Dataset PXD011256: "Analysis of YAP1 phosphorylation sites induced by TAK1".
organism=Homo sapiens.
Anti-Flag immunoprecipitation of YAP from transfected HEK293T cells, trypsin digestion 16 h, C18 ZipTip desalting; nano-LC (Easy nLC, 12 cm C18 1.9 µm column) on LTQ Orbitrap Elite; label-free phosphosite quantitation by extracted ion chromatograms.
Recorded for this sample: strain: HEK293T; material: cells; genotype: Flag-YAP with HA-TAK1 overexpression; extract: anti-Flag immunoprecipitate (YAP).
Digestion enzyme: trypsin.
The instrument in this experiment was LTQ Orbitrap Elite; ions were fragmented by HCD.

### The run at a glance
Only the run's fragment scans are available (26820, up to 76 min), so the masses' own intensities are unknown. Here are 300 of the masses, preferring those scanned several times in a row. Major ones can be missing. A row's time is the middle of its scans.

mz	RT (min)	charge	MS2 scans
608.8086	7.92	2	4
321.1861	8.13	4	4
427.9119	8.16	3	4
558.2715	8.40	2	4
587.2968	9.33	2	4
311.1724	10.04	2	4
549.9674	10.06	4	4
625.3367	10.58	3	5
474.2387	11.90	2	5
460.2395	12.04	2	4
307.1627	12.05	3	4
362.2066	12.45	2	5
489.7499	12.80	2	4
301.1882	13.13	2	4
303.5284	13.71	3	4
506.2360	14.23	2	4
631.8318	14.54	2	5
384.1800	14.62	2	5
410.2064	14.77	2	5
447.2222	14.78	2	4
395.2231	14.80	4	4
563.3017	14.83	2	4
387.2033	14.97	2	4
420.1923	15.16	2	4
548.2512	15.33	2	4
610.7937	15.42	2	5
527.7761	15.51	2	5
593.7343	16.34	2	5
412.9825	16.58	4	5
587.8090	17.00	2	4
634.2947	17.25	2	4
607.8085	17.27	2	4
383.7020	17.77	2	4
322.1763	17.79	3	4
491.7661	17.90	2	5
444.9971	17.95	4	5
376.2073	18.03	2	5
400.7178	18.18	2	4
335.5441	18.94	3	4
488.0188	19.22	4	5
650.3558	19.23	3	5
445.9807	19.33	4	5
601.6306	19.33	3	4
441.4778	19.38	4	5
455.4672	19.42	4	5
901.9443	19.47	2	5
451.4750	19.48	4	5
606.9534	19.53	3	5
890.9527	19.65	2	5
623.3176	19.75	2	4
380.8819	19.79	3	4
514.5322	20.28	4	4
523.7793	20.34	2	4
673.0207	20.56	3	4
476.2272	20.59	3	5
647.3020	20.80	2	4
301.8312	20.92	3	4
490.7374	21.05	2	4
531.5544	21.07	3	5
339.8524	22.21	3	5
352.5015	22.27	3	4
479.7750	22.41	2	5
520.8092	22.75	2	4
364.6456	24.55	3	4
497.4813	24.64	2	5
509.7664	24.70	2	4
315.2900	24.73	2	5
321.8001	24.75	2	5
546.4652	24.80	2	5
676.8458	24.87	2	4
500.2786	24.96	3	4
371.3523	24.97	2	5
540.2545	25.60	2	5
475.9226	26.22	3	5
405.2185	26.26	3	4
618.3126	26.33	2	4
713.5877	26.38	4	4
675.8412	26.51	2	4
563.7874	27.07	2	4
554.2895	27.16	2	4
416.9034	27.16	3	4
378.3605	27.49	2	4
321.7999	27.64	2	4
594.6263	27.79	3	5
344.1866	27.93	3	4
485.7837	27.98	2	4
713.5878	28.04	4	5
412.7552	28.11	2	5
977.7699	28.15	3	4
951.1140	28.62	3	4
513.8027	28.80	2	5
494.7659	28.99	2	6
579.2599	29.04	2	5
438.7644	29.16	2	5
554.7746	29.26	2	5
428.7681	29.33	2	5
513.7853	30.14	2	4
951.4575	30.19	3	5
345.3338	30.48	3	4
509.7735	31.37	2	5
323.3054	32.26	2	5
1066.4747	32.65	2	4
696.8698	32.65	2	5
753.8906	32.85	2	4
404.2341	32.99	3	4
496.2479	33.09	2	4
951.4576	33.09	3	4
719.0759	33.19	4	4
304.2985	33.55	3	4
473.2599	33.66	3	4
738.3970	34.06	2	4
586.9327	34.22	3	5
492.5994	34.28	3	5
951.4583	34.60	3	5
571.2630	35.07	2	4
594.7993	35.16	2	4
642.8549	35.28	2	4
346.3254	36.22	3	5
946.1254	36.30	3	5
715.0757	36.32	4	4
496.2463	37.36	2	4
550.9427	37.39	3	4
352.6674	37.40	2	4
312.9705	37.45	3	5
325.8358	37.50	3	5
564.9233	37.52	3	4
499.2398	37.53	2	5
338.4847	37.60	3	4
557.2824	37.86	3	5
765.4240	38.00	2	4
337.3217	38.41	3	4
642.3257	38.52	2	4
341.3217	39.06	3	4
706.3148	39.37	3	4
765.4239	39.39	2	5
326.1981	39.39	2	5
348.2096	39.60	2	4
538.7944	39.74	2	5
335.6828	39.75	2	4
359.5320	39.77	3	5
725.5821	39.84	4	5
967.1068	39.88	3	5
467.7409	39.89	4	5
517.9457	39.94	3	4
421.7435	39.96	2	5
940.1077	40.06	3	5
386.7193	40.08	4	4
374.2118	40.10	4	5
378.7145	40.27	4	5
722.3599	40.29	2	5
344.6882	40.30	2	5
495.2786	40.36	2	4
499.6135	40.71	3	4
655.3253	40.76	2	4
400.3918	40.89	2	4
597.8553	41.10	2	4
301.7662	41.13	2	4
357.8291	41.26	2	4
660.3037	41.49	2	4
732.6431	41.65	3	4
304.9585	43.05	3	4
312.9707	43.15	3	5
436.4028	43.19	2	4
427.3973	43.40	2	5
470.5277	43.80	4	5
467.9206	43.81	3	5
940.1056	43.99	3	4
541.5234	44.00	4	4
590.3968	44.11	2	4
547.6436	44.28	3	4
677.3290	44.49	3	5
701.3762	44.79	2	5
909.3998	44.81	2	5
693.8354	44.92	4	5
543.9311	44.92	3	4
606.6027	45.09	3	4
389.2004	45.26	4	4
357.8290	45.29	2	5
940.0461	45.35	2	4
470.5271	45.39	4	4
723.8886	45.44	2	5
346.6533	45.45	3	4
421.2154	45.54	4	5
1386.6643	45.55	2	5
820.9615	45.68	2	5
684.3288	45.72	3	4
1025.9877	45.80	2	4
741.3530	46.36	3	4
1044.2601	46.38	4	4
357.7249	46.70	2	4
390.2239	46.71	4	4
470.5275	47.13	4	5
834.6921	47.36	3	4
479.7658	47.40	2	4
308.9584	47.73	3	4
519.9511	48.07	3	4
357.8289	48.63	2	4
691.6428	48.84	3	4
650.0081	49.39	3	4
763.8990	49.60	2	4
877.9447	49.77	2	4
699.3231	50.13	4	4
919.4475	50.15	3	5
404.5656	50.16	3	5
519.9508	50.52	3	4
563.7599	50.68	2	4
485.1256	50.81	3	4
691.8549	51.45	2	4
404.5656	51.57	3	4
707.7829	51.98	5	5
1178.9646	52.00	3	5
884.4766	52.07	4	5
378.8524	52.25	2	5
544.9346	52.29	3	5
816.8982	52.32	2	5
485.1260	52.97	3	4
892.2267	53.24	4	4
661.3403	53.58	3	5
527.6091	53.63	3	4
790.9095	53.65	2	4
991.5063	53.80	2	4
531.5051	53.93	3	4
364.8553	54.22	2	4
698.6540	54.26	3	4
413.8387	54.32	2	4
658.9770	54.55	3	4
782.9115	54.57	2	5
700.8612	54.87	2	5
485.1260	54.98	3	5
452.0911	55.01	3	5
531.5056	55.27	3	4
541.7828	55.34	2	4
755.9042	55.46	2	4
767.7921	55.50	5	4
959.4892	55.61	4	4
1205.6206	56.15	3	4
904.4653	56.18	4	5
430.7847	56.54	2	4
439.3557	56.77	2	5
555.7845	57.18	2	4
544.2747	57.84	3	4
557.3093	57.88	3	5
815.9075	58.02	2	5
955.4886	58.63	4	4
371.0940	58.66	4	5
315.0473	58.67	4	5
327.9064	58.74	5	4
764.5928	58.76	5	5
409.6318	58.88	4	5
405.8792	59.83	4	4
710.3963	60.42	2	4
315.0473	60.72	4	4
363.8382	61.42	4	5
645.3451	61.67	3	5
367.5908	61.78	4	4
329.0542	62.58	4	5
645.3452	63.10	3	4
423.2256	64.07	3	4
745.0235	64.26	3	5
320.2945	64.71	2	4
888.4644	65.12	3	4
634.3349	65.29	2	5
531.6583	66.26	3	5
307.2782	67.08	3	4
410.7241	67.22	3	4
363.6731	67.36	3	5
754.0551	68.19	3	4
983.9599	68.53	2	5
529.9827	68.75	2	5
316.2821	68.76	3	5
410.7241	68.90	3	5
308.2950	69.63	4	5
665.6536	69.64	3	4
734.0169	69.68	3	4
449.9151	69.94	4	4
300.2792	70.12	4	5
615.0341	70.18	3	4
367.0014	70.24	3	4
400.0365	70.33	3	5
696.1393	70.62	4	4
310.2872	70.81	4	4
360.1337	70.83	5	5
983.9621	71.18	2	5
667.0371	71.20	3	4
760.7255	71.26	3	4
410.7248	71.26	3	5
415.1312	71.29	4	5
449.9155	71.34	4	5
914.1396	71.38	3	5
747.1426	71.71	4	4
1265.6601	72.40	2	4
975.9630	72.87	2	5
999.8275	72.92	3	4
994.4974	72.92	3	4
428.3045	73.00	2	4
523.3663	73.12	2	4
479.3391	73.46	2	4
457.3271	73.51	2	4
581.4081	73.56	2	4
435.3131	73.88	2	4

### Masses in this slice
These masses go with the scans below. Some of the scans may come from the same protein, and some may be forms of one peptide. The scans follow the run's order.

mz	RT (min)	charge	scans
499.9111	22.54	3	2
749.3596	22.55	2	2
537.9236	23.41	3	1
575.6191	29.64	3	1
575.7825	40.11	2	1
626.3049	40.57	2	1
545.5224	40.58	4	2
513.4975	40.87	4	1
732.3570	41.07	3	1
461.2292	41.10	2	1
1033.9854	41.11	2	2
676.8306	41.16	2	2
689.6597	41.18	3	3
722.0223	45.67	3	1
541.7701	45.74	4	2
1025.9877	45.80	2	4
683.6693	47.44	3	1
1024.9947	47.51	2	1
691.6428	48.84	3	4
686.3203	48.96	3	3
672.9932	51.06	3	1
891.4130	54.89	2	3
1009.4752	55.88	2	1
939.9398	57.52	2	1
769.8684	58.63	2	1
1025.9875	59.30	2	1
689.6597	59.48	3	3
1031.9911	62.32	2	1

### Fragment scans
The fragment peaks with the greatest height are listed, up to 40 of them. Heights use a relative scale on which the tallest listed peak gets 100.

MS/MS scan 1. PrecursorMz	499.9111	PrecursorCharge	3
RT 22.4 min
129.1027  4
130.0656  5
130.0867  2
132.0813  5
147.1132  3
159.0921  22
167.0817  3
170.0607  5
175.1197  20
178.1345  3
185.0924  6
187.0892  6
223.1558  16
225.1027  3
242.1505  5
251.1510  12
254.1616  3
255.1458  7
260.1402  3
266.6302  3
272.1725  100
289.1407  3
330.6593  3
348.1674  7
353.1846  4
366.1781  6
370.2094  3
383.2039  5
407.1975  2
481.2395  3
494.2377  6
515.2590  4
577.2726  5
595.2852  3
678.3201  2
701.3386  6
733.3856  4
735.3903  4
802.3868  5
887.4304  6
Candidate sequences:
1. HIDQTTTWQDPR (confidence 0.99)
Protein: Transcriptional coactivator YAP1 (YAP1, P46937)
What each peak is:
m/z 175.1197: y1
m/z 272.1725: y2
m/z 515.2590: y4
m/z 701.3386: y5
m/z 802.3868: y6
m/z 251.1510: b2
m/z 366.1781: b3
m/z 494.2377: b4
m/z 595.2852: b5
m/z 254.1616: y2-H2O
m/z 255.1458: y2-NH3
m/z 348.1674: b3-H2O
m/z 577.2726: b5-H2O
m/z 289.1407: b5-H2O^2
m/z 678.3201: b6-H2O
m/z 223.1558: a2
m/z 159.0921: imm W

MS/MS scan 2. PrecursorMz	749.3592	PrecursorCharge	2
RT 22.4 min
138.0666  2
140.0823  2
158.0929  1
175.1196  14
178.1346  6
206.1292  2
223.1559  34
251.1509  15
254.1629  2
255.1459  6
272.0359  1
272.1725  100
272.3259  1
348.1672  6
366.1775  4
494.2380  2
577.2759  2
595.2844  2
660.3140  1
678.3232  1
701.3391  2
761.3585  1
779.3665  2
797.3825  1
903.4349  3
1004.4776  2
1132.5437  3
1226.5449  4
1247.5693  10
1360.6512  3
The same neutral mass as scan 1, in a different charge state and at about the same time. Shared peaks include that scan's b2, b3, b4, b5, y1, y2 and y5.
Candidate sequences:
1. HIDQTTTWQDPR (confidence 0.99)
Protein: Transcriptional coactivator YAP1 (YAP1, P46937)
What each peak is:
m/z 175.1196: y1
m/z 272.1725: y2
m/z 701.3391: y5
m/z 903.4349: y7
m/z 1004.4776: y8
m/z 1132.5437: y9
m/z 1247.5693: y10
m/z 1360.6512: y11
m/z 251.1509: b2
m/z 366.1775: b3
m/z 494.2380: b4
m/z 595.2844: b5
m/z 797.3825: b7
m/z 1226.5449: b10
m/z 158.0929: y1-NH3
m/z 254.1629: y2-H2O
m/z 255.1459: y2-NH3
m/z 348.1672: b3-H2O
m/z 577.2759: b5-H2O
m/z 678.3232: b6-H2O
m/z 779.3665: b7-H2O
m/z 223.1559: a2

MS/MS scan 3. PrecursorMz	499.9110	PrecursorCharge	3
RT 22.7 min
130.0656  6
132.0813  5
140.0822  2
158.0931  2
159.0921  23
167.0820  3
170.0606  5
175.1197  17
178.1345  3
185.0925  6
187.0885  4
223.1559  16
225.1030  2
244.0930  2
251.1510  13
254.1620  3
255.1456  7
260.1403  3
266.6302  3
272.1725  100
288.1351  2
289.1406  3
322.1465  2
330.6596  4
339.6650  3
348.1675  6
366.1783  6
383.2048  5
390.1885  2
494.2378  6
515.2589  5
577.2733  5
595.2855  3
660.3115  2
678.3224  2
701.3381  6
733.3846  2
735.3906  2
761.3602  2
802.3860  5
Same precursor as scan 1 and at about the same time. The peaks in common include scan 1's b3, b4, b5, y1, y2, y4, y5 and y6.
Candidate sequences:
1. HIDQTTTWQDPR (confidence 0.99)
Protein: Transcriptional coactivator YAP1 (YAP1, P46937)
What each peak is:
m/z 175.1197: y1
m/z 272.1725: y2
m/z 515.2589: y4
m/z 701.3381: y5
m/z 802.3860: y6
m/z 251.1510: b2
m/z 366.1783: b3
m/z 494.2378: b4
m/z 595.2855: b5
m/z 158.0931: y1-NH3
m/z 254.1620: y2-H2O
m/z 255.1456: y2-NH3
m/z 348.1675: b3-H2O
m/z 577.2733: b5-H2O
m/z 289.1406: b5-H2O^2
m/z 678.3224: b6-H2O
m/z 339.6650: b6-H2O^2
m/z 390.1885: b7-H2O^2
m/z 223.1559: a2
m/z 244.0930: DQ internal
m/z 260.1403: TW-CO internal
m/z 288.1351: TW internal
m/z 159.0921: imm W

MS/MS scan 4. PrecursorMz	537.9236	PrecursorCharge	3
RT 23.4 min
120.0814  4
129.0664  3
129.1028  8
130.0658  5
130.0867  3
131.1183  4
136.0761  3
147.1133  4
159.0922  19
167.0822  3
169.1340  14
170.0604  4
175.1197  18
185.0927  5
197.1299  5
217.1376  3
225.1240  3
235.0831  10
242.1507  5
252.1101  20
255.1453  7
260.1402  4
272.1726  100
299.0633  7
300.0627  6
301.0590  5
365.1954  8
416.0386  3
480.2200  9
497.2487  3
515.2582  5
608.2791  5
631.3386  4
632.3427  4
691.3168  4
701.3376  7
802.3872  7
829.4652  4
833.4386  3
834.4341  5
Against scan 1, this peptide measures about 114.04 Da heavier. Shared peaks include scan 1's y1, y2, y4, y5 and y6. Moved by the same mass: that scan's b2 to 365.1954 (b3 here), b3 to 480.2200 (b4 here), b4 to 608.2791 (b5 here).
Candidate sequences:
1. NHIDQTTTWQDPR (confidence 0.99)
Protein: Transcriptional coactivator YAP1 (YAP1, P46937)
What each peak is:
m/z 175.1197: y1
m/z 272.1726: y2
m/z 515.2582: y4
m/z 701.3376: y5
m/z 802.3872: y6
m/z 252.1101: b2
m/z 365.1954: b3
m/z 480.2200: b4
m/z 608.2791: b5
m/z 255.1453: y2-NH3
m/z 497.2487: y4-H2O
m/z 235.0831: b2-NH3
m/z 691.3168: b6-H2O
m/z 159.0922: imm W

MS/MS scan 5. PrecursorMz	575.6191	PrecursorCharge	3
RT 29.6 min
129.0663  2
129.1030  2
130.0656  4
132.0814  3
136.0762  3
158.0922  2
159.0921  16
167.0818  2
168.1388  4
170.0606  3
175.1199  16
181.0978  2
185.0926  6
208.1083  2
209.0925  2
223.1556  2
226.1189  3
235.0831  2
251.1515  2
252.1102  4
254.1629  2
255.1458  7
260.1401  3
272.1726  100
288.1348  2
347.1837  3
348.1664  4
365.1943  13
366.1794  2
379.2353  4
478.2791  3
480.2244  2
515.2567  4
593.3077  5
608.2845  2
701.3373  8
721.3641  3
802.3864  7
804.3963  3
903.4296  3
Compared with scan 4, the neutral mass is about 113.09 Da heavier. Recurring here: that scan's y1, y2, y4, y5 and y6. Moved by the same mass: scan 4's b2 to 365.1943 (b3 here), b3 to 478.2791 (b4 here), b4 to 593.3077 (b5 here), b5 to 721.3641 (b6 here).
Candidate sequences:
1. LNHIDQTTTWQDPR (confidence 0.99)
Protein: Transcriptional coactivator YAP1 (YAP1, P46937)
What each peak is:
m/z 175.1199: y1
m/z 272.1726: y2
m/z 515.2567: y4
m/z 701.3373: y5
m/z 802.3864: y6
m/z 903.4296: y7
m/z 365.1943: b3
m/z 478.2791: b4
m/z 593.3077: b5
m/z 721.3641: b6
m/z 158.0922: y1-NH3
m/z 254.1629: y2-H2O
m/z 255.1458: y2-NH3
m/z 347.1837: b3-H2O
m/z 348.1664: b3-NH3
m/z 804.3963: b7-H2O
m/z 223.1556: HI-CO internal
m/z 251.1515: HI internal
m/z 252.1102: NH internal
m/z 260.1401: TW-CO internal
m/z 288.1348: TW internal
m/z 366.1794: HID internal
m/z 480.2244: NHID internal
m/z 159.0921: imm W

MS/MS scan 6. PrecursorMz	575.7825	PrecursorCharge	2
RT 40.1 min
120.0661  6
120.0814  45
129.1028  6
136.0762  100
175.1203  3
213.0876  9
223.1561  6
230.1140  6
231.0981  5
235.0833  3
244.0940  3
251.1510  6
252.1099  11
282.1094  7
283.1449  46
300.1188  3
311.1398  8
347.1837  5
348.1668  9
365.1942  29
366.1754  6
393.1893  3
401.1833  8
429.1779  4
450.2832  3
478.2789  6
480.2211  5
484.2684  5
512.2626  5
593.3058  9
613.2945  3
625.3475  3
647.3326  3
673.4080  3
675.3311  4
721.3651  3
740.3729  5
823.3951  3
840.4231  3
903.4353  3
Candidate sequences:
1. YFLNHIDQT (confidence 0.75)
2. something unlisted (confidence 0.25)
Protein: Transcriptional coactivator YAP1 (YAP1, P46937), if the peptide is right
What each peak is:
m/z 120.0661: y1
m/z 613.2945: y5
m/z 840.4231: y7
m/z 311.1398: b2
m/z 675.3311: b5
m/z 903.4353: b7
m/z 230.1140: y2-H2O
m/z 231.0981: y2-NH3
m/z 823.3951: y7-NH3
m/z 283.1449: a2
m/z 647.3326: a5
m/z 223.1561: HI-CO internal
m/z 244.0940: DQ internal
m/z 251.1510: HI internal
m/z 252.1099: NH internal
m/z 365.1942: LNH internal
m/z 366.1754: HID internal
m/z 478.2789: LNHI internal
m/z 480.2211: NHID internal
m/z 512.2626: FLNH internal
m/z 120.0814: imm F
m/z 136.0762: imm Y

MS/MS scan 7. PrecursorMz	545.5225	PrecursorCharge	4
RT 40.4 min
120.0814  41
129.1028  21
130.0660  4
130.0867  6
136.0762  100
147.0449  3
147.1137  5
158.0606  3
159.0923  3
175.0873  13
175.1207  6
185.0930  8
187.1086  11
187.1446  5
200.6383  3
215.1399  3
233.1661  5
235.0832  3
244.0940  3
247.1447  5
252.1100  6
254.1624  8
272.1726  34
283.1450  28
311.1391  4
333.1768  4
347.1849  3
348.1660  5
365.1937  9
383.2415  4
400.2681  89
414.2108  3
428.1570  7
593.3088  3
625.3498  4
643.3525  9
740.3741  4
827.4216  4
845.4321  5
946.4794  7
Candidate sequences:
1. YFLNHIDQTTTW(ox)QDPRK (confidence 0.40)
2. something unlisted (confidence 0.60)
Protein: Transcriptional coactivator YAP1 (YAP1, P46937), if the peptide is right
What each peak is:
m/z 147.1137: y1
m/z 400.2681: y3
m/z 200.6383: y3^2
m/z 643.3525: y5
m/z 845.4321: y6
m/z 946.4794: y7
m/z 311.1391: b2
m/z 129.1028: y1-H2O
m/z 130.0867: y1-NH3
m/z 383.2415: y3-NH3
m/z 625.3498: y5-H2O
m/z 827.4216: y6-H2O
m/z 414.2108: y6-H2O^2
m/z 283.1450: a2
m/z 244.0940: DQ internal
m/z 252.1100: NH internal
m/z 254.1624: PR internal
m/z 365.1937: LNH internal
m/z 120.0814: imm F
m/z 136.0762: imm Y
m/z 159.0923: imm W

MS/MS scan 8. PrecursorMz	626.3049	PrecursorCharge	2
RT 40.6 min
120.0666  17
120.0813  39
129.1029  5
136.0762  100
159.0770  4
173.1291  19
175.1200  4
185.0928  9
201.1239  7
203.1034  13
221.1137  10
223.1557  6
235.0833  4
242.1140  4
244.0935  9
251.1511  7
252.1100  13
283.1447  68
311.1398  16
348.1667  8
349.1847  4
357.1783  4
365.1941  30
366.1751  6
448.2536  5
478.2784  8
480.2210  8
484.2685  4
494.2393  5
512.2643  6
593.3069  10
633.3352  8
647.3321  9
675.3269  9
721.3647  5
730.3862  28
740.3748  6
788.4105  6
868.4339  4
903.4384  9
Candidate sequences:
1. YFLNHIDQTT (confidence 0.99)
Protein: Transcriptional coactivator YAP1 (YAP1, P46937)
What each peak is:
m/z 120.0666: y1
m/z 221.1137: y2
m/z 311.1398: b2
m/z 675.3269: b5
m/z 788.4105: b6
m/z 903.4384: b7
m/z 203.1034: y2-H2O
m/z 283.1447: a2
m/z 647.3321: a5
m/z 223.1557: HI-CO internal
m/z 244.0935: DQ internal
m/z 251.1511: HI internal
m/z 252.1100: NH internal
m/z 357.1783: IDQ internal
m/z 365.1941: LNH internal
m/z 366.1751: HID internal
m/z 478.2784: LNHI internal
m/z 480.2210: NHID internal
m/z 494.2393: HIDQ internal
m/z 512.2643: FLNH internal
m/z 120.0813: imm F
m/z 136.0762: imm Y

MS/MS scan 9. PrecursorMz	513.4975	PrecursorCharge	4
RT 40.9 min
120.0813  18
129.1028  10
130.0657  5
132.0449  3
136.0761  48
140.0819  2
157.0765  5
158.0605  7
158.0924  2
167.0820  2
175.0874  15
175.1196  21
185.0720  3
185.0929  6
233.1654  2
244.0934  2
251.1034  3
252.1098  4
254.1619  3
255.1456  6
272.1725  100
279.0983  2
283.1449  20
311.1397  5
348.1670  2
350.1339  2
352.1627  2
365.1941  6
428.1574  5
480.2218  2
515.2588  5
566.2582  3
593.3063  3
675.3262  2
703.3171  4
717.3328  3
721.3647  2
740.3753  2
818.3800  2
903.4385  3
Against scan 5, this peptide measures about 326.13 Da heavier. Recurring here: that scan's y1, y2 and y4.
Candidate sequences:
1. YFLNHIDQTTTW(ox)QDPR (confidence 0.90)
Protein: Transcriptional coactivator YAP1 (YAP1, P46937)
What each peak is:
m/z 175.1196: y1
m/z 272.1725: y2
m/z 515.2588: y4
m/z 717.3328: y5
m/z 818.3800: y6
m/z 311.1397: b2
m/z 675.3262: b5
m/z 903.4385: b7
m/z 158.0924: y1-NH3
m/z 254.1619: y2-H2O
m/z 255.1456: y2-NH3
m/z 566.2582: y9-NH3^2
m/z 283.1449: a2
m/z 244.0934: DQ internal
m/z 252.1098: NH internal
m/z 365.1941: LNH internal
m/z 480.2218: NHID internal
m/z 120.0813: imm F
m/z 136.0761: imm Y

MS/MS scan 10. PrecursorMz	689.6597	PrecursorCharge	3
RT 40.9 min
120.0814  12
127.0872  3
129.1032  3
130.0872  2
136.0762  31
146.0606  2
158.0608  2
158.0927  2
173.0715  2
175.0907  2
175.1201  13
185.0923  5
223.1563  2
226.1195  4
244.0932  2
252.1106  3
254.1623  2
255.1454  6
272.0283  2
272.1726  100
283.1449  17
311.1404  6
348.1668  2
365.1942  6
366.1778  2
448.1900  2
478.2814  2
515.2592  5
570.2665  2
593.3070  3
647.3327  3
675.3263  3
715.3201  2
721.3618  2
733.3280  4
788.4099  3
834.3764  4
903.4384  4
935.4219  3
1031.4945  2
Compared with scan 9, this peptide measures about 16.00 Da heavier. Shared peaks include that scan's b2, b5, b7, y1, y2 and y4. Shifted by that mass: that scan's y5 to 733.3280, y6 to 834.3764.
Candidate sequences:
1. YFLNHIDQTTTW(diox)QDPR (confidence 0.90)
Protein: Transcriptional coactivator YAP1 (YAP1, P46937)
What each peak is:
m/z 175.1201: y1
m/z 272.1726: y2
m/z 515.2592: y4
m/z 733.3280: y5
m/z 834.3764: y6
m/z 935.4219: y7
m/z 311.1404: b2
m/z 675.3263: b5
m/z 788.4099: b6
m/z 903.4384: b7
m/z 1031.4945: b8
m/z 158.0927: y1-NH3
m/z 254.1623: y2-H2O
m/z 255.1454: y2-NH3
m/z 715.3201: y5-H2O
m/z 283.1449: a2
m/z 647.3327: a5
m/z 244.0932: DQ internal
m/z 252.1106: NH internal
m/z 365.1942: LNH internal
m/z 366.1778: HID internal
m/z 478.2814: LNHI internal
m/z 120.0814: imm F
m/z 136.0762: imm Y

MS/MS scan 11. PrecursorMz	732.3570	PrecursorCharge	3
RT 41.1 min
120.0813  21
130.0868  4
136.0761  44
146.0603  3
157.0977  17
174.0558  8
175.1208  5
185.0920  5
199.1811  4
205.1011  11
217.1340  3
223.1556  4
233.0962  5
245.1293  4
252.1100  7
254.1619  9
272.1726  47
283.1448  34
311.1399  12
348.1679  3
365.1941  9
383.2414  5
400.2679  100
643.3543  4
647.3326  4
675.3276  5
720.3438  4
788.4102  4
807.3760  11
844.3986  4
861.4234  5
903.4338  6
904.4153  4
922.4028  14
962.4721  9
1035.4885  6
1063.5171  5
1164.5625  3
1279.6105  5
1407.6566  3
Against scan 10, the neutral mass is about 128.09 Da heavier. Shared peaks include that scan's b2, b5, b6 and b7. Moved by the same mass: scan 10's y2 to 400.2679 (y3 here), y4 to 643.3543 (y5 here), y5 to 861.4234 (y6 here), y6 to 962.4721 (y7 here), y7 to 1063.5171 (y8 here).
Candidate sequences:
1. YFLNHIDQTTTW(diox)QDPRK (confidence 0.90)
Protein: Transcriptional coactivator YAP1 (YAP1, P46937)
What each peak is:
m/z 400.2679: y3
m/z 643.3543: y5
m/z 861.4234: y6
m/z 962.4721: y7
m/z 1063.5171: y8
m/z 1164.5625: y9
m/z 1407.6566: y11
m/z 311.1399: b2
m/z 675.3276: b5
m/z 788.4102: b6
m/z 903.4338: b7
m/z 130.0868: y1-NH3
m/z 383.2414: y3-NH3
m/z 844.3986: y6-NH3
m/z 283.1448: a2
m/z 647.3326: a5
m/z 252.1100: NH internal
m/z 254.1619: PR internal
m/z 365.1941: LNH internal
m/z 120.0813: imm F
m/z 136.0761: imm Y

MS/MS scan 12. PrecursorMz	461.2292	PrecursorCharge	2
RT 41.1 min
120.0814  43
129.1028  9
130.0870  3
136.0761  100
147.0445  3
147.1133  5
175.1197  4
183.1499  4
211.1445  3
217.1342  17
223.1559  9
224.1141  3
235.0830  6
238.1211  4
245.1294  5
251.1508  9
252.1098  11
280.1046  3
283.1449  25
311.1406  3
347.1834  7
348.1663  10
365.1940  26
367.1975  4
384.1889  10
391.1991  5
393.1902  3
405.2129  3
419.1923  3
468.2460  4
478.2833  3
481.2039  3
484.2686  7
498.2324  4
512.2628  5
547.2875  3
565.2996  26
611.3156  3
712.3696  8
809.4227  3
Candidate sequences:
1. YFLNHID (confidence 0.40)
2. something unlisted (confidence 0.60)
Protein: Transcriptional coactivator YAP1 (YAP1, P46937), if the peptide is right
What each peak is:
m/z 384.1889: y3
m/z 498.2324: y4
m/z 611.3156: y5
m/z 311.1406: b2
m/z 481.2039: y4-NH3
m/z 283.1449: a2
m/z 223.1559: HI-CO internal
m/z 224.1141: NH-CO internal
m/z 251.1508: HI internal
m/z 252.1098: NH internal
m/z 365.1940: LNH internal
m/z 512.2628: FLNH internal
m/z 120.0814: imm F
m/z 136.0761: imm Y

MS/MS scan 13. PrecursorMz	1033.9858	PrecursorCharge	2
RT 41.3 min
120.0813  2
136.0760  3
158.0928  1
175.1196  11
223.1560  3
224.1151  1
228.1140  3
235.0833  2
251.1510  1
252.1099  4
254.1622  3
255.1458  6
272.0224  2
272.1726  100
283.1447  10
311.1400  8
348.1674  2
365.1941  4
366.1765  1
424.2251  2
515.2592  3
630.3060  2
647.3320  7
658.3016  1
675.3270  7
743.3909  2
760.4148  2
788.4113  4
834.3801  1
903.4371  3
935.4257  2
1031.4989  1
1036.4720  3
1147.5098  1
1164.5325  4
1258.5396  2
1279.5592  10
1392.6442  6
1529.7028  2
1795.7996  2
Same neutral mass as scan 10, in a different charge state and at about the same time. Shared peaks include that scan's b6, b7, b8, y1, y2, y4, y6 and y7.
Candidate sequences:
1. YFLNHIDQTTTW(diox)QDPR (confidence 0.85)
2. something unlisted (confidence 0.15)
Protein: Transcriptional coactivator YAP1 (YAP1, P46937)
What each peak is:
m/z 175.1196: y1
m/z 272.1726: y2
m/z 515.2592: y4
m/z 834.3801: y6
m/z 935.4257: y7
m/z 1036.4720: y8
m/z 1164.5325: y9
m/z 1279.5592: y10
m/z 1392.6442: y11
m/z 1529.7028: y12
m/z 311.1400: b2
m/z 424.2251: b3
m/z 675.3270: b5
m/z 788.4113: b6
m/z 903.4371: b7
m/z 1031.4989: b8
m/z 1795.7996: b14
m/z 158.0928: y1-NH3
m/z 254.1622: y2-H2O
m/z 255.1458: y2-NH3
m/z 1147.5098: y9-NH3
m/z 658.3016: b5-NH3
m/z 283.1447: a2
m/z 647.3320: a5
m/z 760.4148: a6
m/z 223.1560: HI-CO internal
m/z 224.1151: NH-CO internal
m/z 251.1510: HI internal
m/z 252.1099: NH internal
m/z 365.1941: LNH internal
m/z 366.1765: HID internal
m/z 120.0813: imm F
m/z 136.0760: imm Y

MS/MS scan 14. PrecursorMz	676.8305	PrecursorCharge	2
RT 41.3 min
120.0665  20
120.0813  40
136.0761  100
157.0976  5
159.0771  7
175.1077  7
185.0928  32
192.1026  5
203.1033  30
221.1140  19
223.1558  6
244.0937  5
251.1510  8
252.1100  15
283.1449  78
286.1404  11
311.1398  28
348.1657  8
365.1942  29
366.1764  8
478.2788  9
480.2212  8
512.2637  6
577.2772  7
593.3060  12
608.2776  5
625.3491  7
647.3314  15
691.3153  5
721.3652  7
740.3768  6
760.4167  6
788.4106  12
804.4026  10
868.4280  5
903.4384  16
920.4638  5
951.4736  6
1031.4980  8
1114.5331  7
Compared with scan 8, the neutral mass is about 101.05 Da heavier. Shared peaks include scan 8's b2, b6, b7, y1 and y2.
Candidate sequences:
1. YFLNHIDQTTT (confidence 0.99)
Protein: Transcriptional coactivator YAP1 (YAP1, P46937)
What each peak is:
m/z 120.0665: y1
m/z 221.1140: y2
m/z 311.1398: b2
m/z 788.4106: b6
m/z 903.4384: b7
m/z 1031.4980: b8
m/z 203.1033: y2-H2O
m/z 1114.5331: b9-H2O
m/z 283.1449: a2
m/z 760.4167: a6
m/z 223.1558: HI-CO internal
m/z 244.0937: DQ internal
m/z 251.1510: HI internal
m/z 252.1100: NH internal
m/z 365.1942: LNH internal
m/z 366.1764: HID internal
m/z 478.2788: LNHI internal
m/z 480.2212: NHID internal
m/z 512.2637: FLNH internal
m/z 120.0813: imm F
m/z 136.0761: imm Y

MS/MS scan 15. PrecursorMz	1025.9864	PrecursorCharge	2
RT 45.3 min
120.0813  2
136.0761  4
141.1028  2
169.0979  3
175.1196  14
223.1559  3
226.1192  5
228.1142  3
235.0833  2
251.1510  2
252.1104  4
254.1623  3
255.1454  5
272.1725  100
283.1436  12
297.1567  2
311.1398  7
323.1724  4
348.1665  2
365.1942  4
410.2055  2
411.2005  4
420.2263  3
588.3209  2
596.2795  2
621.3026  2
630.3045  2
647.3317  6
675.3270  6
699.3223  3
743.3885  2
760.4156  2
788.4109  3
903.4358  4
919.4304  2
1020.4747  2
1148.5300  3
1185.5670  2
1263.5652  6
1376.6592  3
Same neutral mass as scan 9, at another charge, but 4 min later. The peaks in common include scan 9's b2, b5, b7, y1 and y2.
Candidate sequences:
1. YFLNHIDQTTTW(ox)QDPR (confidence 0.70)
2. something unlisted (confidence 0.30)
Protein: Transcriptional coactivator YAP1 (YAP1, P46937), if the peptide is right
What each peak is:
m/z 175.1196: y1
m/z 272.1725: y2
m/z 919.4304: y7
m/z 1020.4747: y8
m/z 1148.5300: y9
m/z 1263.5652: y10
m/z 1376.6592: y11
m/z 311.1398: b2
m/z 675.3270: b5
m/z 788.4109: b6
m/z 903.4358: b7
m/z 254.1623: y2-H2O
m/z 255.1454: y2-NH3
m/z 699.3223: y5-H2O
m/z 283.1436: a2
m/z 647.3317: a5
m/z 760.4156: a6
m/z 223.1559: HI-CO internal
m/z 251.1510: HI internal
m/z 252.1104: NH internal
m/z 365.1942: LNH internal
m/z 120.0813: imm F
m/z 136.0761: imm Y

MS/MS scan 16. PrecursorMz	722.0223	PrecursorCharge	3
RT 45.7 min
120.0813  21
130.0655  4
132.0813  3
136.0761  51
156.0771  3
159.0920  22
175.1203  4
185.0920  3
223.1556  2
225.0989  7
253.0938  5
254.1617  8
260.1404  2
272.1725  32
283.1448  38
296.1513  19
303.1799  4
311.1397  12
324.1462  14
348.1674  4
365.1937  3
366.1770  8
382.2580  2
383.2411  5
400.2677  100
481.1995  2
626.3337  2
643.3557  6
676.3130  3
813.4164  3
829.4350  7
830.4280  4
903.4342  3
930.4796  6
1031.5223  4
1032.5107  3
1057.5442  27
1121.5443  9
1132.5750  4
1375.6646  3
Against scan 11, this peptide measures about 31.00 Da lighter. Shared peaks include scan 11's b2, y3 and y5.
Candidate sequences:
1. YFLN(deam)HIDQTTTWQDPRK (confidence 0.95)
Protein: Transcriptional coactivator YAP1 (YAP1, P46937)
What each peak is:
m/z 400.2677: y3
m/z 643.3557: y5
m/z 829.4350: y6
m/z 930.4796: y7
m/z 1031.5223: y8
m/z 1132.5750: y9
m/z 1375.6646: y11
m/z 813.4164: y13^2
m/z 311.1397: b2
m/z 676.3130: b5
m/z 382.2580: y3-H2O
m/z 383.2411: y3-NH3
m/z 626.3337: y5-NH3
m/z 283.1448: a2
m/z 225.0989: N(deam)H-CO internal
m/z 253.0938: N(deam)H internal
m/z 254.1617: PR internal
m/z 366.1770: LN(deam)H internal
m/z 120.0813: imm F
m/z 136.0761: imm Y
m/z 159.0920: imm W

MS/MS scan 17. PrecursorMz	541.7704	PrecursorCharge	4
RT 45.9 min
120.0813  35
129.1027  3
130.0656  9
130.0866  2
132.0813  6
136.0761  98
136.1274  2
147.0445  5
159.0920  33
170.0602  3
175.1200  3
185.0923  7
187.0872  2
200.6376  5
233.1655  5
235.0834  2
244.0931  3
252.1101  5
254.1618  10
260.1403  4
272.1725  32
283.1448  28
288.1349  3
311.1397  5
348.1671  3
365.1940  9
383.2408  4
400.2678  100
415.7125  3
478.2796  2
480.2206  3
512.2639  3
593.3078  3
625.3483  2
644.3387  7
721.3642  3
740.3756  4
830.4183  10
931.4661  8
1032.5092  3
Against scan 11, the neutral mass is about 31.00 Da lighter. Recurring here: that scan's b2 and y3. Shifted by that mass: that scan's y6 to 830.4183, y7 to 931.4661, y8 to 1032.5092.
Candidate sequences:
1. YFLNHIDQTTTWQ(deam)DPRK (confidence 0.90)
Protein: Transcriptional coactivator YAP1 (YAP1, P46937)
What each peak is:
m/z 400.2678: y3
m/z 200.6376: y3^2
m/z 644.3387: y5
m/z 830.4183: y6
m/z 415.7125: y6^2
m/z 931.4661: y7
m/z 1032.5092: y8
m/z 311.1397: b2
m/z 129.1027: y1-H2O
m/z 130.0866: y1-NH3
m/z 383.2408: y3-NH3
m/z 283.1448: a2
m/z 244.0931: DQ internal
m/z 252.1101: NH internal
m/z 254.1618: PR internal
m/z 260.1403: TW-CO internal
m/z 288.1349: TW internal
m/z 365.1940: LNH internal
m/z 478.2796: LNHI internal
m/z 480.2206: NHID internal
m/z 512.2639: FLNH internal
m/z 120.0813: imm F
m/z 136.0761: imm Y
m/z 159.0920: imm W

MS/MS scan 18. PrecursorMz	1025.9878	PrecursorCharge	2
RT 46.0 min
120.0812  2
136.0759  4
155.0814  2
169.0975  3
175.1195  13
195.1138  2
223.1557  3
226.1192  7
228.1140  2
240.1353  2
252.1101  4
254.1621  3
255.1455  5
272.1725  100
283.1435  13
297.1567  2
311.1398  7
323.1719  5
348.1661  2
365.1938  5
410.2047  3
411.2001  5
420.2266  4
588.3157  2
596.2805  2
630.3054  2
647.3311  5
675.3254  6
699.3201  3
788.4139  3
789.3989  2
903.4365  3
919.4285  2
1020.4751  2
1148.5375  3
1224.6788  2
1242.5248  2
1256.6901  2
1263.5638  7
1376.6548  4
The same neutral mass as scan 9, in a different charge state, but 5 min later. The peaks in common include scan 9's b2, b5, b7, y1 and y2.
Candidate sequences:
1. YFLNHIDQTTTW(ox)QDPR (confidence 0.70)
2. something unlisted (confidence 0.30)
Protein: Transcriptional coactivator YAP1 (YAP1, P46937), if the peptide is right
What each peak is:
m/z 175.1195: y1
m/z 272.1725: y2
m/z 919.4285: y7
m/z 1020.4751: y8
m/z 1148.5375: y9
m/z 1263.5638: y10
m/z 1376.6548: y11
m/z 311.1398: b2
m/z 675.3254: b5
m/z 788.4139: b6
m/z 903.4365: b7
m/z 254.1621: y2-H2O
m/z 255.1455: y2-NH3
m/z 699.3201: y5-H2O
m/z 283.1435: a2
m/z 647.3311: a5
m/z 252.1101: NH internal
m/z 365.1938: LNH internal
m/z 120.0812: imm F
m/z 136.0759: imm Y

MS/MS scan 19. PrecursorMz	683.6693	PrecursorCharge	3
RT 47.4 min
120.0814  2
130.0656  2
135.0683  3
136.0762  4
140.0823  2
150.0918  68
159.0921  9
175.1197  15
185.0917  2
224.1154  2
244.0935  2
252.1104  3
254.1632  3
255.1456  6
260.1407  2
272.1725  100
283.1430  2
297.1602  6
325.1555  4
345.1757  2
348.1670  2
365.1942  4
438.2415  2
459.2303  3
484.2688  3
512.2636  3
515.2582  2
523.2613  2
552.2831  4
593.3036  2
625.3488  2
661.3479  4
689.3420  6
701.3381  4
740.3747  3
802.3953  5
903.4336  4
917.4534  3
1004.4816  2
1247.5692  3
Candidate sequences: unknown

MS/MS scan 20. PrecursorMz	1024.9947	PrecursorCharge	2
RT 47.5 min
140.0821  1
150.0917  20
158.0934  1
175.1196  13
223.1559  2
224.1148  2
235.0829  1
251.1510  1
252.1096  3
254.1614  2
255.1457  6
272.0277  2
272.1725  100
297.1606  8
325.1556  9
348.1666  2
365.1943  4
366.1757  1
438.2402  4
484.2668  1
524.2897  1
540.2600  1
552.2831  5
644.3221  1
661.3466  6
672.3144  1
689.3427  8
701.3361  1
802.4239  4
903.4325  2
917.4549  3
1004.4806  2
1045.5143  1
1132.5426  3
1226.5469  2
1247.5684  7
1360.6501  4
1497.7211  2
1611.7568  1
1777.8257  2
Candidate sequences: not identified

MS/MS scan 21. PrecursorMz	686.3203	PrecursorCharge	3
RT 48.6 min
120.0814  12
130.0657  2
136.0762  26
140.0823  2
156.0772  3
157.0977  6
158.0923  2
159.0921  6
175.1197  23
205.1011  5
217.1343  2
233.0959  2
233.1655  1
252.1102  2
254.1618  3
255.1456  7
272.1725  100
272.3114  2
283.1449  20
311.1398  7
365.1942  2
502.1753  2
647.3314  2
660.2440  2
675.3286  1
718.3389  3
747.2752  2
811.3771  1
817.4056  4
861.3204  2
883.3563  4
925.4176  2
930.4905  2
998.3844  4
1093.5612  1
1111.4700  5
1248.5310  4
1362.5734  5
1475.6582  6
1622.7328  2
Candidate sequences:
1. YFLNHIDQTTTWQDPR, carrying a sodium ion in place of a proton (+21.982 Da) at an undetermined site (confidence 0.40)
2. something unlisted (confidence 0.60)
Protein: Transcriptional coactivator YAP1 (YAP1, P46937), if the peptide is right
What each peak is:
m/z 175.1197: y1
m/z 272.1725: y2
m/z 311.1398: b2
m/z 675.3286: b5
m/z 925.4176: b7
m/z 158.0923: y1-NH3
m/z 254.1618: y2-H2O
m/z 255.1456: y2-NH3
m/z 283.1449: a2
m/z 647.3314: a5
m/z 252.1102: NH internal
m/z 365.1942: LNH internal
m/z 120.0814: imm F
m/z 136.0762: imm Y
m/z 159.0921: imm W

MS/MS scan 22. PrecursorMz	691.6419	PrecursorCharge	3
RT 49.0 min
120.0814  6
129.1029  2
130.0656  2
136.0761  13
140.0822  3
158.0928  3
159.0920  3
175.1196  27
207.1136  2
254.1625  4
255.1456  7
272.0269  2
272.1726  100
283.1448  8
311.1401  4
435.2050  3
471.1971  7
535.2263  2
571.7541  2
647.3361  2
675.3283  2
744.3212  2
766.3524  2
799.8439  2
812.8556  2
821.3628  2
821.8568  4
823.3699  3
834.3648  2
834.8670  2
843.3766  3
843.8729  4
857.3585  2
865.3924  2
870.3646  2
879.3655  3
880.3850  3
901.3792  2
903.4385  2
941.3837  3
Against scan 10, the neutral mass is about 5.95 Da heavier. Recurring here: scan 10's b2, b5, y1 and y2.
Candidate sequences:
1. YFLNHIDQTTTWQDPR, carrying a calcium ion in place of two protons (+37.947 Da) at an undetermined site (confidence 0.90)
Protein: Transcriptional coactivator YAP1 (YAP1, P46937)
What each peak is:
m/z 175.1196: y1
m/z 272.1726: y2
m/z 903.4385: y7
m/z 311.1401: b2
m/z 675.3283: b5
m/z 941.3837: b7
m/z 471.1971: b7^2
m/z 535.2263: b8^2
m/z 843.8729: b13^2
m/z 901.3792: b14^2
m/z 158.0928: y1-NH3
m/z 254.1625: y2-H2O
m/z 255.1456: y2-NH3
m/z 834.8670: b13-H2O^2
m/z 283.1448: a2
m/z 647.3361: a5
m/z 120.0814: imm F
m/z 136.0761: imm Y
m/z 159.0920: imm W

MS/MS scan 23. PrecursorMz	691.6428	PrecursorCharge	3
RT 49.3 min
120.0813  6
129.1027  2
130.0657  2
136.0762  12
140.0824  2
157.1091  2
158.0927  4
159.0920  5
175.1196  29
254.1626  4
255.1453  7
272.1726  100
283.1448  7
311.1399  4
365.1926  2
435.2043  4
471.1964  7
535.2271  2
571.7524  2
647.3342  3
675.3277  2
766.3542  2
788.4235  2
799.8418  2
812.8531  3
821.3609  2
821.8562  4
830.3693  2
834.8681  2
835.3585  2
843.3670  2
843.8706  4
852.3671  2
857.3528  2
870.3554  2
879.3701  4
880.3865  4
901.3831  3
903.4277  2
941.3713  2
Same precursor as scan 22 and at about the same time. The peaks in common include that scan's b5, b7^2, b8^2, b13^2, b14^2, y1, y2 and y7.
Candidate sequences:
1. YFLNHIDQTTTWQDPR, carrying a calcium ion in place of two protons (+37.947 Da) at an undetermined site (confidence 0.90)
Protein: Transcriptional coactivator YAP1 (YAP1, P46937)
What each peak is:
m/z 175.1196: y1
m/z 272.1726: y2
m/z 903.4277: y7
m/z 311.1399: b2
m/z 675.3277: b5
m/z 471.1964: b7^2
m/z 535.2271: b8^2
m/z 843.8706: b13^2
m/z 901.3831: b14^2
m/z 157.1091: y1-H2O
m/z 158.0927: y1-NH3
m/z 254.1626: y2-H2O
m/z 255.1453: y2-NH3
m/z 834.8681: b13-H2O^2
m/z 835.3585: b13-NH3^2
m/z 283.1448: a2
m/z 647.3342: a5
m/z 365.1926: LNH internal
m/z 120.0813: imm F
m/z 136.0762: imm Y
m/z 159.0920: imm W

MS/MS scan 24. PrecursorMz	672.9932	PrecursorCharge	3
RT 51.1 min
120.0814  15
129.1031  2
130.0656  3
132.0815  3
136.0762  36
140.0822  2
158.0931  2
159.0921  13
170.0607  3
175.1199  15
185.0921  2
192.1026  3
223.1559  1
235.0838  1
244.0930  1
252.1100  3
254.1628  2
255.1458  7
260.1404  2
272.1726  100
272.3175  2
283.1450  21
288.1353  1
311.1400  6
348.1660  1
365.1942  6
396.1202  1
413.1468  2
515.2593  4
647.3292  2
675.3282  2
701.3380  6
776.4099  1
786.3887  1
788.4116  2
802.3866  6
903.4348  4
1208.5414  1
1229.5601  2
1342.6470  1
Candidate sequences:
1. YFLNHIDQT(-h2o)TTWQDPR (confidence 0.35)
2. YFLNHID(-h2o)QTTTWQDPR (confidence 0.35)
3. YFLNHIDQTT(-h2o)TWQDPR (confidence 0.15)
The peaks do not settle the modification site.
Protein: Transcriptional coactivator YAP1 (YAP1, P46937)
What each peak is for the leading candidate:
m/z 175.1199: y1
m/z 272.1726: y2
m/z 515.2593: y4
m/z 701.3380: y5
m/z 802.3866: y6
m/z 1229.5601: y10
m/z 1342.6470: y11
m/z 311.1400: b2
m/z 675.3282: b5
m/z 788.4116: b6
m/z 903.4348: b7
m/z 158.0931: y1-NH3
m/z 254.1628: y2-H2O
m/z 255.1458: y2-NH3
m/z 283.1450: a2
m/z 647.3292: a5
m/z 185.0921: T(-h2o)T internal
m/z 244.0930: DQ internal
m/z 252.1100: NH internal
m/z 260.1404: TW-CO internal
m/z 288.1353: TW internal
m/z 365.1942: LNH internal
m/z 120.0814: imm F
m/z 136.0762: imm Y
m/z 159.0921: imm W

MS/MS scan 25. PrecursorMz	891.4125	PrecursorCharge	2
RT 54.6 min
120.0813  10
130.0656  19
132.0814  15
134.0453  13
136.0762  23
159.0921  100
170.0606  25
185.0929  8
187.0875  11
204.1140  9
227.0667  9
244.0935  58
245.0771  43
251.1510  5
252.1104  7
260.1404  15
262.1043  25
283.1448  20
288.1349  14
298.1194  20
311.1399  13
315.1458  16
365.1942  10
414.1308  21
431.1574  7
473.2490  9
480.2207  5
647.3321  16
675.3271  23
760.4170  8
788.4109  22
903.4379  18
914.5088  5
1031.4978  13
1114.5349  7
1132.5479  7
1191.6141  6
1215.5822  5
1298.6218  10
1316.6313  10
Compared with scan 14, this peptide measures about 429.16 Da heavier. The peaks in common include scan 14's b2, b6, b7 and b8.
Candidate sequences:
1. YFLNHIDQTTTWQD (confidence 0.99)
Protein: Transcriptional coactivator YAP1 (YAP1, P46937)
What each peak is:
m/z 134.0453: y1
m/z 262.1043: y2
m/z 311.1399: b2
m/z 675.3271: b5
m/z 788.4109: b6
m/z 903.4379: b7
m/z 1031.4978: b8
m/z 1132.5479: b9
m/z 244.0935: y2-H2O
m/z 245.0771: y2-NH3
m/z 431.1574: y3-NH3
m/z 1114.5349: b9-H2O
m/z 1215.5822: b10-H2O
m/z 1316.6313: b11-H2O
m/z 283.1448: a2
m/z 647.3321: a5
m/z 760.4170: a6
m/z 251.1510: HI internal
m/z 252.1104: NH internal
m/z 260.1404: TW-CO internal
m/z 288.1349: TW internal
m/z 315.1458: WQ internal
m/z 365.1942: LNH internal
m/z 480.2207: NHID internal
m/z 120.0813: imm F
m/z 136.0762: imm Y
m/z 159.0921: imm W

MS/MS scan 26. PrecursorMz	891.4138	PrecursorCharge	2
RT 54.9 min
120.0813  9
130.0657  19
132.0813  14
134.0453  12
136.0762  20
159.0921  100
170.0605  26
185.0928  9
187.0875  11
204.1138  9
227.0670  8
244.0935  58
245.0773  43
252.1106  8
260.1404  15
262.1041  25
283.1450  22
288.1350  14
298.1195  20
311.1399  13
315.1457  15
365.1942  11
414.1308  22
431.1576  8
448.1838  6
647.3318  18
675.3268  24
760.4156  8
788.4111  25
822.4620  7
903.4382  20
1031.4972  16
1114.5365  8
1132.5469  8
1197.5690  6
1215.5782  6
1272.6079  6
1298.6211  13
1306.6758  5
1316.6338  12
Same precursor as scan 25 and at about the same time. Shared peaks include scan 25's b2, b5, b6, b7, b8, b9, y1 and y2.
Candidate sequences:
1. YFLNHIDQTTTWQD (confidence 0.99)
Protein: Transcriptional coactivator YAP1 (YAP1, P46937)
What each peak is:
m/z 134.0453: y1
m/z 262.1041: y2
m/z 448.1838: y3
m/z 311.1399: b2
m/z 675.3268: b5
m/z 788.4111: b6
m/z 903.4382: b7
m/z 1031.4972: b8
m/z 1132.5469: b9
m/z 244.0935: y2-H2O
m/z 245.0773: y2-NH3
m/z 431.1576: y3-NH3
m/z 1114.5365: b9-H2O
m/z 1215.5782: b10-H2O
m/z 1316.6338: b11-H2O
m/z 283.1450: a2
m/z 647.3318: a5
m/z 760.4156: a6
m/z 252.1106: NH internal
m/z 260.1404: TW-CO internal
m/z 288.1350: TW internal
m/z 315.1457: WQ internal
m/z 365.1942: LNH internal
m/z 120.0813: imm F
m/z 136.0762: imm Y
m/z 159.0921: imm W

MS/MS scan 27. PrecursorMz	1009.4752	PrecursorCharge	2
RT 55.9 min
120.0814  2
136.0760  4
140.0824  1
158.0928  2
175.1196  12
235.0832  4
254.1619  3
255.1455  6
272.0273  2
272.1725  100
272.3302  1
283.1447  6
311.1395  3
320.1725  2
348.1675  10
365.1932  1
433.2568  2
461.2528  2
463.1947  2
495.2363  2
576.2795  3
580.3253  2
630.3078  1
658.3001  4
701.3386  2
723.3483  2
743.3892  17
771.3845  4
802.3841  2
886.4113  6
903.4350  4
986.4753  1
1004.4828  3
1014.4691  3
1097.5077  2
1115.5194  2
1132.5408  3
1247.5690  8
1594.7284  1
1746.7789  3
Against scan 9, the neutral mass is about 33.03 Da lighter. Recurring here: scan 9's b2, y1 and y2.
Candidate sequences:
1. YFLN(-nh3)HIDQTTTWQDPR (confidence 0.70)
2. something unlisted (confidence 0.30)
Protein: Transcriptional coactivator YAP1 (YAP1, P46937), if the peptide is right
What each peak is:
m/z 175.1196: y1
m/z 272.1725: y2
m/z 701.3386: y5
m/z 802.3841: y6
m/z 903.4350: y7
m/z 1004.4828: y8
m/z 1132.5408: y9
m/z 1247.5690: y10
m/z 1594.7284: y13
m/z 311.1395: b2
m/z 658.3001: b5
m/z 771.3845: b6
m/z 886.4113: b7
m/z 1014.4691: b8
m/z 1115.5194: b9
m/z 1746.7789: b14
m/z 158.0928: y1-NH3
m/z 254.1619: y2-H2O
m/z 255.1455: y2-NH3
m/z 986.4753: y8-H2O
m/z 1097.5077: b9-H2O
m/z 283.1447: a2
m/z 630.3078: a5
m/z 743.3892: a6
m/z 235.0832: N(-nh3)H internal
m/z 348.1675: LN(-nh3)H internal
m/z 461.2528: LN(-nh3)HI internal
m/z 463.1947: N(-nh3)HID internal
m/z 495.2363: FLN(-nh3)H internal
m/z 120.0814: imm F
m/z 136.0760: imm Y

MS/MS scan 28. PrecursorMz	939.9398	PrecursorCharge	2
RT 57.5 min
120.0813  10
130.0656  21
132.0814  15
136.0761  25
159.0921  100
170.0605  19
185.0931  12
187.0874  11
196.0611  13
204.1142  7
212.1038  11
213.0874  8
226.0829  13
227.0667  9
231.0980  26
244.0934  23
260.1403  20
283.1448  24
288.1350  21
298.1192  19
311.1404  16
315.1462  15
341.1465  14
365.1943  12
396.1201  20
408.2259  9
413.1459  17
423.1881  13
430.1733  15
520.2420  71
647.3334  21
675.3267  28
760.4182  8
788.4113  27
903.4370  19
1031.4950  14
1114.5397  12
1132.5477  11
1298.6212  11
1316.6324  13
Compared with scan 26, this peptide measures about 97.05 Da heavier. Recurring here: that scan's b2, b5, b6, b7, b8 and b9. Moved by the same mass: scan 26's y1 to 231.0980 (y2 here).
Candidate sequences:
1. YFLNHIDQTTTWQDP (confidence 0.99)
Protein: Transcriptional coactivator YAP1 (YAP1, P46937)
What each peak is:
m/z 231.0980: y2
m/z 311.1404: b2
m/z 675.3267: b5
m/z 788.4113: b6
m/z 903.4370: b7
m/z 1031.4950: b8
m/z 1132.5477: b9
m/z 213.0874: y2-H2O
m/z 341.1465: y3-H2O
m/z 1114.5397: b9-H2O
m/z 1316.6324: b11-H2O
m/z 283.1448: a2
m/z 647.3334: a5
m/z 760.4182: a6
m/z 244.0934: DQ internal
m/z 260.1403: TW-CO internal
m/z 288.1350: TW internal
m/z 315.1462: WQ internal
m/z 365.1943: LNH internal
m/z 430.1733: WQD internal
m/z 120.0813: imm F
m/z 136.0761: imm Y
m/z 159.0921: imm W

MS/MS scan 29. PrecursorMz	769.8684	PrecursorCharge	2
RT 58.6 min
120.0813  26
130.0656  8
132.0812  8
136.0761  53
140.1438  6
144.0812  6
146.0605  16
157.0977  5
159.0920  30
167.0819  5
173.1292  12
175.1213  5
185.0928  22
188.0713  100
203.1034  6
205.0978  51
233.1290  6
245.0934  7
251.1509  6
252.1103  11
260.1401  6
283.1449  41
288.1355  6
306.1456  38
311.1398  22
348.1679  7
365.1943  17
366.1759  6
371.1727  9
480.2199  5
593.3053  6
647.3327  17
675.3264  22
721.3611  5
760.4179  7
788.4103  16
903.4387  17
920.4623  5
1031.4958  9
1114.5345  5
Against scan 14, the neutral mass is about 186.08 Da heavier. The peaks in common include that scan's b2, b6, b7 and b8. Shifted by that mass: scan 14's y1 to 306.1456 (y2 here).
Candidate sequences:
1. YFLNHIDQTTTW (confidence 0.99)
Protein: Transcriptional coactivator YAP1 (YAP1, P46937)
What each peak is:
m/z 205.0978: y1
m/z 306.1456: y2
m/z 311.1398: b2
m/z 675.3264: b5
m/z 788.4103: b6
m/z 903.4387: b7
m/z 1031.4958: b8
m/z 288.1355: y2-H2O
m/z 1114.5345: b9-H2O
m/z 283.1449: a2
m/z 647.3327: a5
m/z 760.4179: a6
m/z 185.0928: TT-H2O internal
m/z 203.1034: TT internal
m/z 251.1509: HI internal
m/z 252.1103: NH internal
m/z 365.1943: LNH internal
m/z 366.1759: HID internal
m/z 480.2199: NHID internal
m/z 120.0813: imm F
m/z 136.0761: imm Y
m/z 159.0920: imm W

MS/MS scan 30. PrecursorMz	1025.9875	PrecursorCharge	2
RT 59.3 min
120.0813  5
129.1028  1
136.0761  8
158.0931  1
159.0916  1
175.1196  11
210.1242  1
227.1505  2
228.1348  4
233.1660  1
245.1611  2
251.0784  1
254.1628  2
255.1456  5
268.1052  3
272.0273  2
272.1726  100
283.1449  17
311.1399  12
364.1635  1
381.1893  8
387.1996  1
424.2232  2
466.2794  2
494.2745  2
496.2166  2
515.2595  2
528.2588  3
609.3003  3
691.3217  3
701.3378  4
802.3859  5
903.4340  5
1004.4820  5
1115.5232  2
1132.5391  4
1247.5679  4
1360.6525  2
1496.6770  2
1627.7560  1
Same neutral mass as scan 9, at another charge, but 18 min later. A modification may sit on another residue here, which would move the fragments between the two sites. Recurring here: that scan's b2, y1, y2 and y4.
Candidate sequences:
1. YFLNH(ox)IDQTTTWQDPR (confidence 0.75)
2. something unlisted (confidence 0.25)
Protein: Transcriptional coactivator YAP1 (YAP1, P46937), if the peptide is right
What each peak is:
m/z 175.1196: y1
m/z 272.1726: y2
m/z 387.1996: y3
m/z 515.2595: y4
m/z 701.3378: y5
m/z 802.3859: y6
m/z 903.4340: y7
m/z 1004.4820: y8
m/z 1132.5391: y9
m/z 1247.5679: y10
m/z 1360.6525: y11
m/z 1627.7560: y13
m/z 311.1399: b2
m/z 424.2232: b3
m/z 691.3217: b5
m/z 158.0931: y1-NH3
m/z 254.1628: y2-H2O
m/z 255.1456: y2-NH3
m/z 1115.5232: y9-NH3
m/z 1496.6770: y12-NH3
m/z 283.1449: a2
m/z 228.1348: LN internal
m/z 268.1052: NH(ox) internal
m/z 381.1893: LNH(ox) internal
m/z 494.2745: LNH(ox)I internal
m/z 496.2166: NH(ox)ID internal
m/z 528.2588: FLNH(ox) internal
m/z 120.0813: imm F
m/z 136.0761: imm Y
m/z 159.0916: imm W

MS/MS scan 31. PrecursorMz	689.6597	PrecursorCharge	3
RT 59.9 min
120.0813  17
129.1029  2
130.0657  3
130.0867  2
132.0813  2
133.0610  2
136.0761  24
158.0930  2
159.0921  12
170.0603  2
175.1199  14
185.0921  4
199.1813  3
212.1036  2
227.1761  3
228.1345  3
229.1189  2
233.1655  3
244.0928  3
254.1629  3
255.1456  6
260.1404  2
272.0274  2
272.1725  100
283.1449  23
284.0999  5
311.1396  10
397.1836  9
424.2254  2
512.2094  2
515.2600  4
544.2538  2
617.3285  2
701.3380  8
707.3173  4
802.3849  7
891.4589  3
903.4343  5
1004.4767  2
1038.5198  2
Candidate sequences: unidentified

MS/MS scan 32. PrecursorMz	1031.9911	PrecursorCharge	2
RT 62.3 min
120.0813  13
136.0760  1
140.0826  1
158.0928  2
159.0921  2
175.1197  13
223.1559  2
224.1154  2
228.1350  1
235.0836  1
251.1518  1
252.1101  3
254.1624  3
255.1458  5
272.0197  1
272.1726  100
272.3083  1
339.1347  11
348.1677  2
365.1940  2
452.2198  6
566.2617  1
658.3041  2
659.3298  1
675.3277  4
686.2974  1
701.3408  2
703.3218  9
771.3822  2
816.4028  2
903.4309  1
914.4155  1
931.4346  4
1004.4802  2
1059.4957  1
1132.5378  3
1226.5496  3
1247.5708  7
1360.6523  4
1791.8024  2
Relative to scan 13, the neutral mass is about 3.99 Da lighter. The peaks in common include scan 13's y1 and y2. Moved by the same mass: that scan's b14 to 1791.8024.
Candidate sequences:
1. (fo)-YFLNHIDQTTTWQDPR (confidence 0.90)
Protein: Transcriptional coactivator YAP1 (YAP1, P46937)
What each peak is:
m/z 175.1197: y1
m/z 272.1726: y2
m/z 701.3408: y5
m/z 903.4309: y7
m/z 1004.4802: y8
m/z 1132.5378: y9
m/z 1247.5708: y10
m/z 1360.6523: y11
m/z 339.1347: b2
m/z 452.2198: b3
m/z 566.2617: b4
m/z 703.3218: b5
m/z 816.4028: b6
m/z 931.4346: b7
m/z 1059.4957: b8
m/z 1791.8024: b14
m/z 158.0928: y1-NH3
m/z 254.1624: y2-H2O
m/z 255.1458: y2-NH3
m/z 686.2974: b5-NH3
m/z 914.4155: b7-NH3
m/z 675.3277: a5
m/z 223.1559: HI-CO internal
m/z 224.1154: NH-CO internal
m/z 228.1350: LN internal
m/z 251.1518: HI internal
m/z 252.1101: NH internal
m/z 365.1940: LNH internal
m/z 120.0813: imm F
m/z 136.0760: imm Y
m/z 159.0921: imm W

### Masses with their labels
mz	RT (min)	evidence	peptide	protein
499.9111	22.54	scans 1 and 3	HIDQTTTWQDPR	YAP1
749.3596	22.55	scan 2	HIDQTTTWQDPR	YAP1
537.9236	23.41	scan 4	NHIDQTTTWQDPR	YAP1
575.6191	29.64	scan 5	LNHIDQTTTWQDPR	YAP1
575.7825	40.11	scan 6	YFLNHIDQT (uncertain)	YAP1, if the peptide is right
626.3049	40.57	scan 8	YFLNHIDQTT	YAP1
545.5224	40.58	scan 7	YFLNHIDQTTTW(ox)QDPRK (only a guess)	YAP1, if the peptide is right
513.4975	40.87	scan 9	YFLNHIDQTTTW(ox)QDPR	YAP1
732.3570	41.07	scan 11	YFLNHIDQTTTW(diox)QDPRK	YAP1
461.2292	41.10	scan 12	YFLNHID (only a guess)	YAP1, if the peptide is right
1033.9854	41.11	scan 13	YFLNHIDQTTTW(diox)QDPR	YAP1
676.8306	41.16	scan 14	YFLNHIDQTTT	YAP1
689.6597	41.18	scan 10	YFLNHIDQTTTW(diox)QDPR	YAP1
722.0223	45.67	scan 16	YFLN(deam)HIDQTTTWQDPRK	YAP1
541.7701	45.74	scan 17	YFLNHIDQTTTWQ(deam)DPRK	YAP1
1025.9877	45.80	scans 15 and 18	YFLNHIDQTTTW(ox)QDPR (uncertain)	YAP1, if the peptide is right
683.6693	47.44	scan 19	unknown	-
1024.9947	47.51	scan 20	unknown	-
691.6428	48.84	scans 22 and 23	YFLNHIDQTTTWQDPR plus a calcium ion in place of two protons (+37.947 Da), site not determined	YAP1
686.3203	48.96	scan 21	YFLNHIDQTTTWQDPR + a sodium ion in place of a proton (+21.982 Da) (site open) (only a guess)	YAP1, if the peptide is right
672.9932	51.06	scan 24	YFLNHIDQT(-h2o)TTWQDPR (site uncertain)	YAP1
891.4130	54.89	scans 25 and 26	YFLNHIDQTTTWQD	YAP1
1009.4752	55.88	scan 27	YFLN(-nh3)HIDQTTTWQDPR (uncertain)	YAP1, if the peptide is right
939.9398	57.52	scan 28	YFLNHIDQTTTWQDP	YAP1
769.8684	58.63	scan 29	YFLNHIDQTTTW	YAP1
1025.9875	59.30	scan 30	YFLNH(ox)IDQTTTWQDPR (uncertain)	YAP1, if the peptide is right
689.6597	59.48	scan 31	unknown	-
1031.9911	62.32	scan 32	(fo)-YFLNHIDQTTTWQDPR	YAP1

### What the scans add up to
- Scans 1, 2, 3, 4, 5, 8, 9, 10, 11, 13, 14, 16, 17, 22, 23, 24, 25, 26, 28, 29 and 32: 10 peptides of Transcriptional coactivator YAP1 (YAP1, P46937). These scans cover residues 188-204 of its 504 residues. Scans 6, 7, 12, 15, 18, 21, 27 and 30 may belong here too.